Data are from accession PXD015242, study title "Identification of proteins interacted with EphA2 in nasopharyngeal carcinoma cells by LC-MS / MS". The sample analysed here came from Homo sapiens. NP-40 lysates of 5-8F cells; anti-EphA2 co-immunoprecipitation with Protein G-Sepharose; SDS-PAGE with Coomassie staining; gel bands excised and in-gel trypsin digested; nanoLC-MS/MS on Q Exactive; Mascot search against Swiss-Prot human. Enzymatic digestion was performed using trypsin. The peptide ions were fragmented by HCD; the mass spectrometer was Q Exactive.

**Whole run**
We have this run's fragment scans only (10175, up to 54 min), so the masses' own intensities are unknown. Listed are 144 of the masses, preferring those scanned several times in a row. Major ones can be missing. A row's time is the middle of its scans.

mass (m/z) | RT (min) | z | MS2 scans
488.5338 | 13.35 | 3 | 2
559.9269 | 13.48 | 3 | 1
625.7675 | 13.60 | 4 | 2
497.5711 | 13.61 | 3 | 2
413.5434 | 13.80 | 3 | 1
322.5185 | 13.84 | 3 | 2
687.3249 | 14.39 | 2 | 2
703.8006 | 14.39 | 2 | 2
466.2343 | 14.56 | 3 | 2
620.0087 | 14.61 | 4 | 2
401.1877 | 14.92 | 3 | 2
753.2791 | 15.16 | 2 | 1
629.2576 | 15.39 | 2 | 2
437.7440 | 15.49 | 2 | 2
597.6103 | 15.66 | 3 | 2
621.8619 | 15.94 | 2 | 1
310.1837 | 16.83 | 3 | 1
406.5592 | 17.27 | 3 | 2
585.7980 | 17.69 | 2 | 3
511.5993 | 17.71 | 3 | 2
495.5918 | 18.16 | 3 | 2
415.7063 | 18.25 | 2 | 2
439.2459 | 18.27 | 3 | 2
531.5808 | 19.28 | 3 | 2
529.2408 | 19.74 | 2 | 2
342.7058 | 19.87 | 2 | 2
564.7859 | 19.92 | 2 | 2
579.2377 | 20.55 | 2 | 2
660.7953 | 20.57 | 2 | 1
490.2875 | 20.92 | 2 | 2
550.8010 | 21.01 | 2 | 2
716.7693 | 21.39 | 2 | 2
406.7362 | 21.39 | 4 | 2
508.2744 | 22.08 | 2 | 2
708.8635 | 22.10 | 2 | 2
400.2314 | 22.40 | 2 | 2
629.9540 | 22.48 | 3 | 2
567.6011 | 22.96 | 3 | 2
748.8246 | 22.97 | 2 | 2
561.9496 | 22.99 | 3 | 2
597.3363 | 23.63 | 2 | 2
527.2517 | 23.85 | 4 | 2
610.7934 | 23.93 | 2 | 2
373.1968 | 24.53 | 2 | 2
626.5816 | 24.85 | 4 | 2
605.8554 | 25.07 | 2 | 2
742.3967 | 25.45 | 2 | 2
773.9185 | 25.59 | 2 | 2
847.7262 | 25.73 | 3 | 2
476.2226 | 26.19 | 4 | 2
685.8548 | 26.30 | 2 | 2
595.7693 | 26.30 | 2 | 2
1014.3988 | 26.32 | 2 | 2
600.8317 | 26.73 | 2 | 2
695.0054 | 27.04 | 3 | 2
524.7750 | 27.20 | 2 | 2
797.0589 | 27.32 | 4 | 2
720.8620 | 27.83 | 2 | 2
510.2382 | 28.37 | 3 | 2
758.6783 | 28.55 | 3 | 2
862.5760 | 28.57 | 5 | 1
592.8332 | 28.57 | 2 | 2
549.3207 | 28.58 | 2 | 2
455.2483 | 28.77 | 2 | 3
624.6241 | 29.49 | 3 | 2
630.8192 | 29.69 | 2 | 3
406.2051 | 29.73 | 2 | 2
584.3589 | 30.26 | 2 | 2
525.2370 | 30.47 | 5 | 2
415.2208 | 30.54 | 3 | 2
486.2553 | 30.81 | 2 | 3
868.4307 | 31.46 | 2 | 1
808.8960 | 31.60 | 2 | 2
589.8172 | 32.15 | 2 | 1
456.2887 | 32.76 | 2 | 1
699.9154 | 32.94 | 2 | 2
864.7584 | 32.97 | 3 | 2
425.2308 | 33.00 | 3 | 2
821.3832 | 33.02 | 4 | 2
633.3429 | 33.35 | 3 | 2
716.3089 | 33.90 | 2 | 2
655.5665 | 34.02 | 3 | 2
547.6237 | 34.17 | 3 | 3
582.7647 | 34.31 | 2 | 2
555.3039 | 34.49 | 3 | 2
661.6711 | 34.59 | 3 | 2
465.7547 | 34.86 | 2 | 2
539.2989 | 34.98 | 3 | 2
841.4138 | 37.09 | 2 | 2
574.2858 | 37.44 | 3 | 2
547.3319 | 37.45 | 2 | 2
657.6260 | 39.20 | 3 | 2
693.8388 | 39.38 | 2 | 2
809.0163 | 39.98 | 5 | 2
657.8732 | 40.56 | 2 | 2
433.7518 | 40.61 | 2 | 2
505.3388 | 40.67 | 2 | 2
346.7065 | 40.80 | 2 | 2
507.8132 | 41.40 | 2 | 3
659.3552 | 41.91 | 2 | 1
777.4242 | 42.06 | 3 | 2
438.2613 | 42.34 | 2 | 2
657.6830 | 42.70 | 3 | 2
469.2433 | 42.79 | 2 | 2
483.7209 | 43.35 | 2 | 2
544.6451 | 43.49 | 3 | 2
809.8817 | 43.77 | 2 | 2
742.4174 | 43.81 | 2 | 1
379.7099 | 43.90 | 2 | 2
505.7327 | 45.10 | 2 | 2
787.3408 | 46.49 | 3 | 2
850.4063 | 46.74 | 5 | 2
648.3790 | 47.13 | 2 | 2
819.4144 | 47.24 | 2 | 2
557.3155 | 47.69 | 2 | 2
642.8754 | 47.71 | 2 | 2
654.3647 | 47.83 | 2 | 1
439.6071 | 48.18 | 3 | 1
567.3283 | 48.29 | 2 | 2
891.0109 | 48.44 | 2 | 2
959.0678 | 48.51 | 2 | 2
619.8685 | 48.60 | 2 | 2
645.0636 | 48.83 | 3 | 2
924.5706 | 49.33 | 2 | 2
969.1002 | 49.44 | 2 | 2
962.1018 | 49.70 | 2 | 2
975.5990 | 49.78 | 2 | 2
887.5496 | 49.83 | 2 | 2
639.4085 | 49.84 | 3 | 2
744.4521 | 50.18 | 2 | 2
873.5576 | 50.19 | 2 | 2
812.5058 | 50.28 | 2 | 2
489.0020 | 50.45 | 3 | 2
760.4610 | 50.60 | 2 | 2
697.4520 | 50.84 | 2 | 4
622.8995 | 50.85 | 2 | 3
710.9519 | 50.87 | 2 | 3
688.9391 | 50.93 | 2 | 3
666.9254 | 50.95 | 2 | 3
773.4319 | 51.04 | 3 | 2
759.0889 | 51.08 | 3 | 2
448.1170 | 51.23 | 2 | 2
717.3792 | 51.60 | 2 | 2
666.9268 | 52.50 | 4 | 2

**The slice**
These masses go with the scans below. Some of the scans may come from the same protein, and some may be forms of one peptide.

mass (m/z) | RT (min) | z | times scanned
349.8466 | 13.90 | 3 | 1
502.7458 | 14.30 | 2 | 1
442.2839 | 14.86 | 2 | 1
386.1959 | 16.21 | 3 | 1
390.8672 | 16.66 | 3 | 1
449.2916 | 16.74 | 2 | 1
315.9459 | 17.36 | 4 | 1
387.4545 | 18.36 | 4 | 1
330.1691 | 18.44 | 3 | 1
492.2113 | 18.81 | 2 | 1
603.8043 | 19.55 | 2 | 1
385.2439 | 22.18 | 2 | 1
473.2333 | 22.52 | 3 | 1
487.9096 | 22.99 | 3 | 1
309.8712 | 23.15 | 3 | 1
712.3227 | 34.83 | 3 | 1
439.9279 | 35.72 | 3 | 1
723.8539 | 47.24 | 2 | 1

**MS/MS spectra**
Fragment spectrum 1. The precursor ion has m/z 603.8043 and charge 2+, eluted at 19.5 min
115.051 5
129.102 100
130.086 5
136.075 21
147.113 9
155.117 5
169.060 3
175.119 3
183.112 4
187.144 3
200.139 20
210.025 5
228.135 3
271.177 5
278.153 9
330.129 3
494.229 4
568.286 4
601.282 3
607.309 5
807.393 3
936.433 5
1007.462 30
Peak assignments: none made
Best candidate: unknown

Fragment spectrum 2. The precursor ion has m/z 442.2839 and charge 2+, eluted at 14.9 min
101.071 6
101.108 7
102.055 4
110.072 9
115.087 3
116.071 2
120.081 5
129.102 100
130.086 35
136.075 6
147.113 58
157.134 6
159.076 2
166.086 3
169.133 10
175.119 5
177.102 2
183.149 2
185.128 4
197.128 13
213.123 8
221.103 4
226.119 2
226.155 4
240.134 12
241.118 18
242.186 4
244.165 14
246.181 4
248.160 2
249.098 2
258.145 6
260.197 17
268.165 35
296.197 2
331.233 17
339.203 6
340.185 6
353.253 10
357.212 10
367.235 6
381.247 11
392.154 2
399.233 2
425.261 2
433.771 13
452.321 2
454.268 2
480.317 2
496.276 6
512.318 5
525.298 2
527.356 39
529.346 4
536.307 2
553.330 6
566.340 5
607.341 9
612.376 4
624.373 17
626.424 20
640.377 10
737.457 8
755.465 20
Peak assignments:
147.113 → y(1) +K
260.197 → y(2) +I
331.233 → y(3) +A
527.356 → y(5) +PV
626.424 → y(6) +V
755.465 → y(7) +E
258.145 → b(2) +KE
357.212 → b(3) +V
454.268 → b(4) +P
553.330 → b(5) +V
624.373 → b(6) +A
737.457 → b(7) +I
129.102 → y(1)-H2O
130.086 → y(1)-NH3
242.186 → y(2)-H2O
240.134 → b(2)-H2O
241.118 → b(2)-NH3
339.203 → b(3)-H2O
340.185 → b(3)-NH3
536.307 → b(5)-NH3
268.165 → b(5)-H2O++
607.341 → b(6)-NH3
101.108 → a(1)
433.771 → precursor-NH3++
157.134 → int. AI-CO
169.133 → int. VP-CO
185.128 → int. AI
197.128 → int. VP
296.197 → int. VPV
367.235 → int. VPVA
381.247 → int. PVAI
102.055 → immonium E
Best candidate: KEVPVAIK
Confidence in the match: high, 99%

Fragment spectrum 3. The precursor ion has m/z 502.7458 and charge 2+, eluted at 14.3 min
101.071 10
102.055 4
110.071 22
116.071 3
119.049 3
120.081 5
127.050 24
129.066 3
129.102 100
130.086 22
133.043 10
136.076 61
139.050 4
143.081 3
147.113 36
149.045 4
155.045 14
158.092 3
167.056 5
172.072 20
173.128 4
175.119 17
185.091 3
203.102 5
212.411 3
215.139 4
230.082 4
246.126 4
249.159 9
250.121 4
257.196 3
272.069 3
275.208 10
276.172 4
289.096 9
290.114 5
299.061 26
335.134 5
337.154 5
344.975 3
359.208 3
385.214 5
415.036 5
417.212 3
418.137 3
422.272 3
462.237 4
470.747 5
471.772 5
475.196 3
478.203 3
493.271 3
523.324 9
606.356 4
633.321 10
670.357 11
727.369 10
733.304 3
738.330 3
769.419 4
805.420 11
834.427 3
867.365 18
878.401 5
Peak assignments:
147.113 → y(1) +K
275.208 → y(2) +K
422.272 → y(3) +F
523.324 → y(4) +T
670.357 → y(5) +M[Oxidation]
417.212 → y(6)++ +Y
172.072 → b(2) +GN
335.134 → b(3) +Y
129.102 → y(1)-H2O
130.086 → y(1)-NH3
257.196 → y(2)-H2O
606.356 → y(5)-CH4SO
769.419 → y(6)-CH4SO
385.214 → y(6)-CH4SO++
155.045 → b(2)-NH3
470.747 → precursor-CH4SO++
120.081 → immonium F
136.076 → immonium Y
Best candidate: GNYM[Oxidation]TFKK
Confidence in the match: high, 99%

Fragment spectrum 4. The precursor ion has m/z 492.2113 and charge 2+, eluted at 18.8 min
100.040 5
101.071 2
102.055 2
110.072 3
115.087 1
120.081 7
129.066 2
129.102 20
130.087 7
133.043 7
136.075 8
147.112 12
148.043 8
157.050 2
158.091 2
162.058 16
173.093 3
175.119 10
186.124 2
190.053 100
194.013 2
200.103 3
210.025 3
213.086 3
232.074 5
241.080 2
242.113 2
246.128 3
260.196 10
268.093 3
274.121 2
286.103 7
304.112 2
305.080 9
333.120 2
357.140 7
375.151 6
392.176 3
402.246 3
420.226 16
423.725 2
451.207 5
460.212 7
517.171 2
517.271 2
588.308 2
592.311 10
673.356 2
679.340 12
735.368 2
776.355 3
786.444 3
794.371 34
Peak assignments:
147.112 → y(1) +K
260.196 → y(2) +L
420.226 → y(3) +C[Carbamidomethyl]
592.311 → y(5) +TA
679.340 → y(6) +S
794.371 → y(7) +D
190.053 → b(1) +[Acetyl]-M[Oxidation]
305.080 → b(2) +D
129.102 → y(1)-H2O
130.087 → y(1)-NH3
776.355 → y(7)-H2O
241.080 → b(2)-CH4SO
162.058 → a(1)
460.212 → precursor-CH4SO++
173.093 → int. TA
232.074 → int. AC[Carbamidomethyl]
246.128 → int. C[Carbamidomethyl]L-CO
274.121 → int. C[Carbamidomethyl]L
286.103 → int. DST-H2O
304.112 → int. DST
333.120 → int. TAC[Carbamidomethyl]
375.151 → int. DSTA
133.043 → immonium C(cam)
Best candidate: [Acetyl]-M[Oxidation]DSTAC[Carbamidomethyl]LK
Confidence in the match: high, 99%

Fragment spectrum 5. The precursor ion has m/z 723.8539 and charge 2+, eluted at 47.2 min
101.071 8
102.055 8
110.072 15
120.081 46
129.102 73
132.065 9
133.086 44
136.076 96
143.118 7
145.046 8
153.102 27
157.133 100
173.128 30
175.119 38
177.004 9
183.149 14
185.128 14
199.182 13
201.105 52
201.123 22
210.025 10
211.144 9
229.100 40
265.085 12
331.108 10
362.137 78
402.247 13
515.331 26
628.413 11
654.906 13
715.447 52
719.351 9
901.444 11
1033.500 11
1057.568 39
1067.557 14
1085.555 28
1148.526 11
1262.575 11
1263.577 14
Peak assignments:
265.085 → y(2) +MD
362.137 → y(3) +P
1033.500 → y(9)
1148.526 → y(10) +D
1262.575 → y(11) +N
185.128 → b(2) +AI
1085.555 → b(10)
1067.557 → b(10)-H2O
157.133 → a(2)
1057.568 → a(10)
120.081 → immonium F
1263.577 → y(11) isotope
Best candidate: AINDGFRLPTPMD
Confidence in the match: medium, 75%
Alternative assignments: none of these, very low, 25%

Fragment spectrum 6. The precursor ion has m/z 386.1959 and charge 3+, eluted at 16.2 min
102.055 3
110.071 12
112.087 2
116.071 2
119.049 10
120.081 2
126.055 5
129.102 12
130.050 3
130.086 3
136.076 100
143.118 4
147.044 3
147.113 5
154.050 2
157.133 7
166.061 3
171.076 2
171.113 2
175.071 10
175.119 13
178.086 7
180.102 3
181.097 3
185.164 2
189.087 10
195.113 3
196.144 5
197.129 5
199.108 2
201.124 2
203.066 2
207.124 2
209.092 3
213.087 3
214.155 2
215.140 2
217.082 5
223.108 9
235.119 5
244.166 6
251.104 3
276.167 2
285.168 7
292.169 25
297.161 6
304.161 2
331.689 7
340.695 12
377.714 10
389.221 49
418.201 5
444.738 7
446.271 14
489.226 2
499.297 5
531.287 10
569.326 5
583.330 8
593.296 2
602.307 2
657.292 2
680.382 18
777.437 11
Peak assignments:
175.119 → y(1) +R
276.167 → y(2) +T
446.271 → y(4) +GL
583.330 → y(5) +H
292.169 → y(5)++
680.382 → y(6) +P
340.695 → y(6)++
777.437 → y(7) +P
389.221 → y(7)++
251.104 → b(2) +YS
331.689 → y(6)-H2O++
444.738 → y(8)-H2O++
223.108 → a(2)
143.118 → int. GL-CO
171.113 → int. GL
189.087 → int. SE-CO
195.113 → int. PP
197.129 → int. LT-H2O
207.124 → int. PH-CO
215.140 → int. LT
217.082 → int. SE
235.119 → int. PH
102.055 → immonium E
110.071 → immonium H
112.087 → immonium R-NH3
136.076 → immonium Y
Best candidate: YSEPPHGLTR
Confidence in the match: high, 99%

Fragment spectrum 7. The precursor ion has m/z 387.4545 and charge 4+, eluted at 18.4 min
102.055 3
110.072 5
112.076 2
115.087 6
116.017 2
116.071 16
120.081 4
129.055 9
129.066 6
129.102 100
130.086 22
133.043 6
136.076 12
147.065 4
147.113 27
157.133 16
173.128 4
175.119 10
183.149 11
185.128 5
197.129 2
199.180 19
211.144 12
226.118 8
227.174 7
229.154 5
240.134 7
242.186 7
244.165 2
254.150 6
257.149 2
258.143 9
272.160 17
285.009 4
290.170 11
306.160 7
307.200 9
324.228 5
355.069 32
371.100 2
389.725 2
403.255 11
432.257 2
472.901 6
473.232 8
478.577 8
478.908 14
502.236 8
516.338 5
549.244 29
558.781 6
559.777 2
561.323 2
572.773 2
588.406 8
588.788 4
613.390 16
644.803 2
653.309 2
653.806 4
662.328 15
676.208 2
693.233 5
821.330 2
Peak assignments:
147.113 → y(1) +K
290.170 → y(2) +E[Methyl]
403.255 → y(3) +L
516.338 → y(4) +L
613.390 → y(5) +P
307.200 → y(5)++
588.788 → y(9)++
653.309 → y(10)++ +E
478.577 → y(11)+++ +K
242.186 → b(2) +LK
572.773 → b(9)++
129.102 → y(1)-H2O
130.086 → y(1)-NH3
272.160 → y(2)-H2O
644.803 → y(10)-NH3++
324.228 → int. PLL
102.055 → immonium E
133.043 → immonium C(cam)
478.908 → y(11)+++ isotope
Best candidate: LKEC[Carbamidomethyl]C[Carbamidomethyl]DKPLLE[Methyl]K
Confidence in the match: fairly high, 90%

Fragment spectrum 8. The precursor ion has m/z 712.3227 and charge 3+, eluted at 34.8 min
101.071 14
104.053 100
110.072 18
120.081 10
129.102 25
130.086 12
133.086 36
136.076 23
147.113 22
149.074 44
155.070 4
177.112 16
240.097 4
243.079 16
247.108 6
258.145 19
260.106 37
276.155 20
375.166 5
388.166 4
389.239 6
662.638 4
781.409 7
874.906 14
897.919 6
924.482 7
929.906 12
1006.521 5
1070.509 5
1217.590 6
Peak assignments:
147.113 → y(1) +K
276.155 → y(2) +E
389.239 → y(3) +I
781.409 → y(7)
1070.509 → y(10) +M[Oxidation]AA
1217.590 → y(11) +F
260.106 → b(2) +MQ
388.166 → b(3) +Q
129.102 → y(1)-H2O
130.086 → y(1)-NH3
258.145 → y(2)-H2O
1006.521 → y(10)-CH4SO
243.079 → b(2)-NH3
101.071 → immonium Q
104.053 → immonium M
110.072 → immonium H
120.081 → immonium F
136.076 → immonium Y
Best candidate: MQQYTEHFM[Oxidation]AAGYTAIEK
Confidence in the match: fairly high, 90%

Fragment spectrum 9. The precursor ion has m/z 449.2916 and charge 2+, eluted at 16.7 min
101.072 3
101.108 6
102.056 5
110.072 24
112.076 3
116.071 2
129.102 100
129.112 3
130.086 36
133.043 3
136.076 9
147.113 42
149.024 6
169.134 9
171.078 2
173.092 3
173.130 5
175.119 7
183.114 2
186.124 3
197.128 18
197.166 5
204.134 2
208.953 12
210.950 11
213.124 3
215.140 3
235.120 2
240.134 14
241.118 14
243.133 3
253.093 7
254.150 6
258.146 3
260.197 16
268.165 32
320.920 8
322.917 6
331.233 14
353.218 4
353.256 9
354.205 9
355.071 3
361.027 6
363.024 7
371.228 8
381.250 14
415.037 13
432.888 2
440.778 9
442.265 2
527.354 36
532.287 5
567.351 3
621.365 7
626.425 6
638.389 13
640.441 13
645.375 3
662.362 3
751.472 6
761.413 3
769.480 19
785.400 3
Peak assignments:
147.113 → y(1) +K
260.197 → y(2) +I
331.233 → y(3) +A
527.354 → y(5) +PV
626.425 → y(6) +V
769.480 → y(7) +E[Methyl]
371.228 → b(3) +KE[Methyl]V
567.351 → b(5) +PV
638.389 → b(6) +A
751.472 → b(7) +I
129.102 → y(1)-H2O
130.086 → y(1)-NH3
254.150 → b(2)-H2O
353.218 → b(3)-H2O
354.205 → b(3)-NH3
621.365 → b(6)-NH3
101.108 → a(1)
440.778 → precursor-NH3++
268.165 → int. PVA
381.250 → int. PVAI
Best candidate: KE[Methyl]VPVAIK
Confidence in the match: very low, 30%
Alternative assignments: none of these, medium, 70%

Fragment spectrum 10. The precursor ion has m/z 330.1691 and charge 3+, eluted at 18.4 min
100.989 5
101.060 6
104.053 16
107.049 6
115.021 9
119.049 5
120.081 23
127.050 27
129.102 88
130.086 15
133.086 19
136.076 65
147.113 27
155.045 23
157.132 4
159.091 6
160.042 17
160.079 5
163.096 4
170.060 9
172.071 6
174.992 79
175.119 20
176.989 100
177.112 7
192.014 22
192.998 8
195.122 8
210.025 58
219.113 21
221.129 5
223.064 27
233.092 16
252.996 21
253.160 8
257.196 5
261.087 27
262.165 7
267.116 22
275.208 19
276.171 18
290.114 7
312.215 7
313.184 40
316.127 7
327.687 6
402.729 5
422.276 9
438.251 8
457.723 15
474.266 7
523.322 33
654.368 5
Against scan 3, the neutral mass is about 15.99 Da lighter. Recurring here: scan 3's b(2), y(1), y(2), y(3) and y(4). Shifted by that mass: that scan's y(5) to 654.368.
Peak assignments:
147.113 → y(1) +K
275.208 → y(2) +K
422.276 → y(3) +F
523.322 → y(4) +T
262.165 → y(4)++
654.368 → y(5) +M
327.687 → y(5)++
172.071 → b(2) +GN
129.102 → y(1)-H2O
130.086 → y(1)-NH3
257.196 → y(2)-H2O
253.160 → y(4)-H2O++
457.723 → y(7)-NH3++
155.045 → b(2)-NH3
104.053 → immonium M
120.081 → immonium F
136.076 → immonium Y
Best candidate: GNYMTFKK
Confidence in the match: high, 99%

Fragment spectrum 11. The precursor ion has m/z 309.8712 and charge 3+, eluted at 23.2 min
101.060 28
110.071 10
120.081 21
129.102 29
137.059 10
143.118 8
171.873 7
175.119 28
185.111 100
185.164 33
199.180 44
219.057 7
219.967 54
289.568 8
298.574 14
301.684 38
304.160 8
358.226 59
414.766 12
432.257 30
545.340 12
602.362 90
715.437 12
Peak assignments:
175.119 → y(1) +R
304.160 → y(2) +E
432.257 → y(3) +K
545.340 → y(4) +L
602.362 → y(5) +G
301.684 → y(5)++
358.226 → y(6)++ +L
414.766 → y(7)++ +L
185.164 → a(2)
Best candidate: VLLGLKER
Confidence in the match: high, 99%

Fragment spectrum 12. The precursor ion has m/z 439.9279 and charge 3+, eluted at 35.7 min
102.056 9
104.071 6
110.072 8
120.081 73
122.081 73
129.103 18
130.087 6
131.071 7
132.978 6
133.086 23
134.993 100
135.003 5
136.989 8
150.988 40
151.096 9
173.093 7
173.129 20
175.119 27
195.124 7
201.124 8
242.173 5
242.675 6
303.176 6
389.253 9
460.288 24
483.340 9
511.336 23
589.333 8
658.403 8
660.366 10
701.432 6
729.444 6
Peak assignments:
175.119 → y(1) +R
389.253 → y(3) +TL
460.288 → y(4) +A
589.333 → y(5) +E
660.366 → y(6) +A
511.336 → b(4)
658.403 → b(5) +F
729.444 → b(6) +A
483.340 → a(4)
102.056 → immonium E
120.081 → immonium F
Best candidate: LRQIFAEATLR
Confidence in the match: high, 99%

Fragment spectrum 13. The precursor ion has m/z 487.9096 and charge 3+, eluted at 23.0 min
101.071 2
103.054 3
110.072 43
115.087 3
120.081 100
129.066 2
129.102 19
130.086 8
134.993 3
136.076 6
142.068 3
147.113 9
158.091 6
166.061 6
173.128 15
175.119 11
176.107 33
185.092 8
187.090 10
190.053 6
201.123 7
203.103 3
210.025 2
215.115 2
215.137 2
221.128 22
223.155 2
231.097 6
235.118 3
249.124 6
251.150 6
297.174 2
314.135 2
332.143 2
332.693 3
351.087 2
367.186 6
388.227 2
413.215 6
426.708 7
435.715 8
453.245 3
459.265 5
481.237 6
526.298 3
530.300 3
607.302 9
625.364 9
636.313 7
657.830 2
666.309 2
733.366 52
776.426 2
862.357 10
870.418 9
Peak assignments:
175.119 → y(1) +R
636.313 → y(5)
733.366 → y(6) +P
367.186 → y(6)++
870.418 → y(7) +H
435.715 → y(7)++
607.302 → y(10)++ +TEI
657.830 → y(11)++ +T
249.124 → b(2) +FT
158.091 → y(1)-NH3
426.708 → y(7)-H2O++
221.128 → a(2)
173.128 → int. VT-CO
185.092 → int. PS
201.123 → int. VT
203.103 → int. TT
223.155 → int. IH-CO
231.097 → int. TE
235.118 → int. HP
251.150 → int. IH
314.135 → int. TTE-H2O
332.143 → int. TTE
481.237 → int. TEIH
110.072 → immonium H
120.081 → immonium F
Best candidate: FTTEIHPSC[Propionamide]VTR
Confidence in the match: medium, 70%
Alternative assignments: none of these, very low, 30%

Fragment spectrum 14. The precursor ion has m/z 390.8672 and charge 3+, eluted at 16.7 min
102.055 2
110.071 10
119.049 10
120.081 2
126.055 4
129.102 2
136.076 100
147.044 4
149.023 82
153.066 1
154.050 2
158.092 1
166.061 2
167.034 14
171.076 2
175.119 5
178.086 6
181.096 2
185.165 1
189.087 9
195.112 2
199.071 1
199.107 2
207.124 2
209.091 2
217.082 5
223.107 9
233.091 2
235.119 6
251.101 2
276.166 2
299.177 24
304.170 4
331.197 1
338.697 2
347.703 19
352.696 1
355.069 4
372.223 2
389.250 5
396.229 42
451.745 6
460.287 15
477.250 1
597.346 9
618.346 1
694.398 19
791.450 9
Peak assignments: none made
Best candidate: unidentified

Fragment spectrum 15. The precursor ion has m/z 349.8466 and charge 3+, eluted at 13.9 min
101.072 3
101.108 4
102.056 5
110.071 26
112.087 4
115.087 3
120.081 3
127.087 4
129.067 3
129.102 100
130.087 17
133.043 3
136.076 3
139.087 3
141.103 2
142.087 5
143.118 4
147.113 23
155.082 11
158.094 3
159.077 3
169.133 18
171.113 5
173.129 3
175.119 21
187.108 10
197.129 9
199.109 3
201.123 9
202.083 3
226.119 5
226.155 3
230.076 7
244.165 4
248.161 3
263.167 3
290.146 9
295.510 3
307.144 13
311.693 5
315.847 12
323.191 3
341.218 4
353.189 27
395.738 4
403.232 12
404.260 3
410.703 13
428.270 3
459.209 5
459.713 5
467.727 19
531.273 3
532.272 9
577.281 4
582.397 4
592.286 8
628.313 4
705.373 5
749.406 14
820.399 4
Peak assignments:
147.113 → y(1) +K
307.144 → y(2) +C[Carbamidomethyl]
592.286 → y(4) +RE
705.373 → y(5) +I
353.189 → y(5)++
820.399 → y(6) +D
410.703 → y(6)++
467.727 → y(7)++ +N
129.102 → y(1)-H2O
130.087 → y(1)-NH3
459.209 → y(7)-NH3++
101.108 → immonium K
102.056 → immonium E
112.087 → immonium R-NH3
133.043 → immonium C(cam)
459.713 → y(7)-NH3++ isotope
Best candidate: INDIREC[Carbamidomethyl]K
Confidence in the match: high, 99%

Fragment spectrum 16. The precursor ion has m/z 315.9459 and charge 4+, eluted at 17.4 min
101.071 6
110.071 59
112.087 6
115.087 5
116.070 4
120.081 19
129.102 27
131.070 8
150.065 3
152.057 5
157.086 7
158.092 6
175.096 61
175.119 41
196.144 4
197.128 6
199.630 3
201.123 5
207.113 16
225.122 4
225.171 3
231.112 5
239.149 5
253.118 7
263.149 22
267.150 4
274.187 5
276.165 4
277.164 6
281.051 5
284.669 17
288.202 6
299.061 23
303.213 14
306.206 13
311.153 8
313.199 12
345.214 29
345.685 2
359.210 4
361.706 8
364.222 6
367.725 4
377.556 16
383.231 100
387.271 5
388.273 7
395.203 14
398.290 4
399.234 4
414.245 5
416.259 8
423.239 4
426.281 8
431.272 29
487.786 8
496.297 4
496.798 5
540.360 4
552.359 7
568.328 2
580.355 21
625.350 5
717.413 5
Peak assignments:
175.119 → y(1) +R
303.213 → y(2) +K
431.272 → y(3) +Q
568.328 → y(4) +H
284.669 → y(4)++
625.350 → y(5) +G
361.706 → y(6)++ +P
496.297 → y(8)++ +RL
364.222 → y(9)+++ +V
383.231 → y(10)+++ +G
426.281 → b(4)
158.092 → y(1)-NH3
414.245 → y(3)-NH3
487.786 → y(8)-NH3++
398.290 → a(4)
313.199 → int. GVR
101.071 → immonium Q
110.071 → immonium H
112.087 → immonium R-NH3
496.798 → y(8)++ isotope
Best candidate: IGVRLPGHQKR
Confidence in the match: high, 99%

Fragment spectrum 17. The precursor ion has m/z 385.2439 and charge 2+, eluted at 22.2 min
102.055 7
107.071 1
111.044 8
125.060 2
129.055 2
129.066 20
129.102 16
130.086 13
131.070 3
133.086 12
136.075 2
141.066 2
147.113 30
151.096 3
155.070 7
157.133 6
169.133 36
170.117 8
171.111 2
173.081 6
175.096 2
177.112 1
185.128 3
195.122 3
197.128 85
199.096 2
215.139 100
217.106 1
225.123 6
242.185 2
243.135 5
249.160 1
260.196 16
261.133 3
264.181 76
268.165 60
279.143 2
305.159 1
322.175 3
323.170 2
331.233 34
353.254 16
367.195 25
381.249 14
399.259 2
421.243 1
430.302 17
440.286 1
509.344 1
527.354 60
Peak assignments:
147.113 → y(1) +K
260.196 → y(2) +I
331.233 → y(3) +A
430.302 → y(4) +V
527.354 → y(5) +P
264.181 → y(5)++
243.135 → b(2) +EI
129.102 → y(1)-H2O
130.086 → y(1)-NH3
242.185 → y(2)-H2O
225.123 → b(2)-H2O
322.175 → b(3)-H2O
421.243 → b(4)-H2O
102.055 → a(1)
215.139 → a(2)
157.133 → int. AI-CO
169.133 → int. PV-CO
171.111 → int. VA
185.128 → int. AI
197.128 → int. PV
268.165 → int. PVA
381.249 → int. IPVA
Best candidate: EIPVAIK
Confidence in the match: low, 50%
Alternative assignments: ELPVAIK, low, 50%
I/L variants: identical fragment masses.

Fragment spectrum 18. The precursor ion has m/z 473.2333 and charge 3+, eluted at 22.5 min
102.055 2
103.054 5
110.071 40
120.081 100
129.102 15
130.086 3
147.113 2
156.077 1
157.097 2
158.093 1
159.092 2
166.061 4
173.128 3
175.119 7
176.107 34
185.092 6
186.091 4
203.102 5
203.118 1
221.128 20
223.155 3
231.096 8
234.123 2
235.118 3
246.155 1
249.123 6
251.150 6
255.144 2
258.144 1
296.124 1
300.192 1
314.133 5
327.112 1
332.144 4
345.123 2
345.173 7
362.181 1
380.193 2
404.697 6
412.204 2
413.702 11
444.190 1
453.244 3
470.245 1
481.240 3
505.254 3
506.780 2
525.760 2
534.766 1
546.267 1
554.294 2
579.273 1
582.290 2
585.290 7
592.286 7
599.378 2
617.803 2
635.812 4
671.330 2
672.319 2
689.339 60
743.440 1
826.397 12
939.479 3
Peak assignments:
592.286 → y(5)
689.339 → b(6)
345.173 → b(6)++
826.397 → b(7) +H
413.702 → b(7)++
939.479 → b(8) +L
470.245 → b(8)++
534.766 → b(9)++ +E
102.055 → y(1)-H2O
203.102 → y(2)-H2O
332.144 → y(3)-H2O
671.330 → b(6)-H2O
672.319 → b(6)-NH3
404.697 → b(7)-H2O++
525.760 → b(9)-H2O++
258.144 → int. ASV
362.181 → int. HLE-H2O
380.193 → int. HLE
110.071 → immonium H
Best candidate: M[Oxidation]ASVRQHLEETT
Confidence in the match: very low, 30%
Alternative assignments: none of these, medium, 70%

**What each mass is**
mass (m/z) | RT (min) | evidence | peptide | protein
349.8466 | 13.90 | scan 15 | INDIREC[Carbamidomethyl]K | NCKAP1
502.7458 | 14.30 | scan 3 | GNYM[Oxidation]TFKK | ABCF1
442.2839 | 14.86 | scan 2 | KEVPVAIK | EPHA2
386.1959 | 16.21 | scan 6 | YSEPPHGLTR | EPHA2
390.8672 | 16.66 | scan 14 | unknown | -
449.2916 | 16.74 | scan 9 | KE[Methyl]VPVAIK (only a guess) | EPHA2, if the peptide is right
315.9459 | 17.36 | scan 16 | IGVRLPGHQKR | EPHA2
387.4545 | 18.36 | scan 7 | LKEC[Carbamidomethyl]C[Carbamidomethyl]DKPLLE[Methyl]K | ALB of Bos taurus, a contaminant
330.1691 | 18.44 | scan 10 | GNYMTFKK | ABCF1
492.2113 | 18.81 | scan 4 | [Acetyl]-M[Oxidation]DSTAC[Carbamidomethyl]LK | CIP2A
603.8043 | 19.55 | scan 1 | unknown | -
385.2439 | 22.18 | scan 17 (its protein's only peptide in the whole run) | EIPVAIK (I or L uncertain) | EPHA6 (or a close relative) (rests on one peptide)
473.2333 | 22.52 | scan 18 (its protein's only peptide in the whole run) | M[Oxidation]ASVRQHLEETT (only a guess) | TPR, if the peptide is right (rests on one peptide)
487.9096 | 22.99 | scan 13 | FTTEIHPSC[Propionamide]VTR (uncertain) | EPHA2, if the peptide is right
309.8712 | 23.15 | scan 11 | VLLGLKER | ASPH
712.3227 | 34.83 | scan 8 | MQQYTEHFM[Oxidation]AAGYTAIEK | EPHA2
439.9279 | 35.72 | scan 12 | LRQIFAEATLR | AFG2A
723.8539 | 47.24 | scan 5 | AINDGFRLPTPMD (uncertain) | EPHA2, if the peptide is right

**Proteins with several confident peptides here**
- Scans 2, 6, 8 and 16: 4 peptides of Ephrin type-A receptor 2 (EPHA2, P29317). These scans cover residues 385-394, 639-646, 918-935 and 947-957 of its 976 residues. Scans 5, 9 and 13 may belong here too.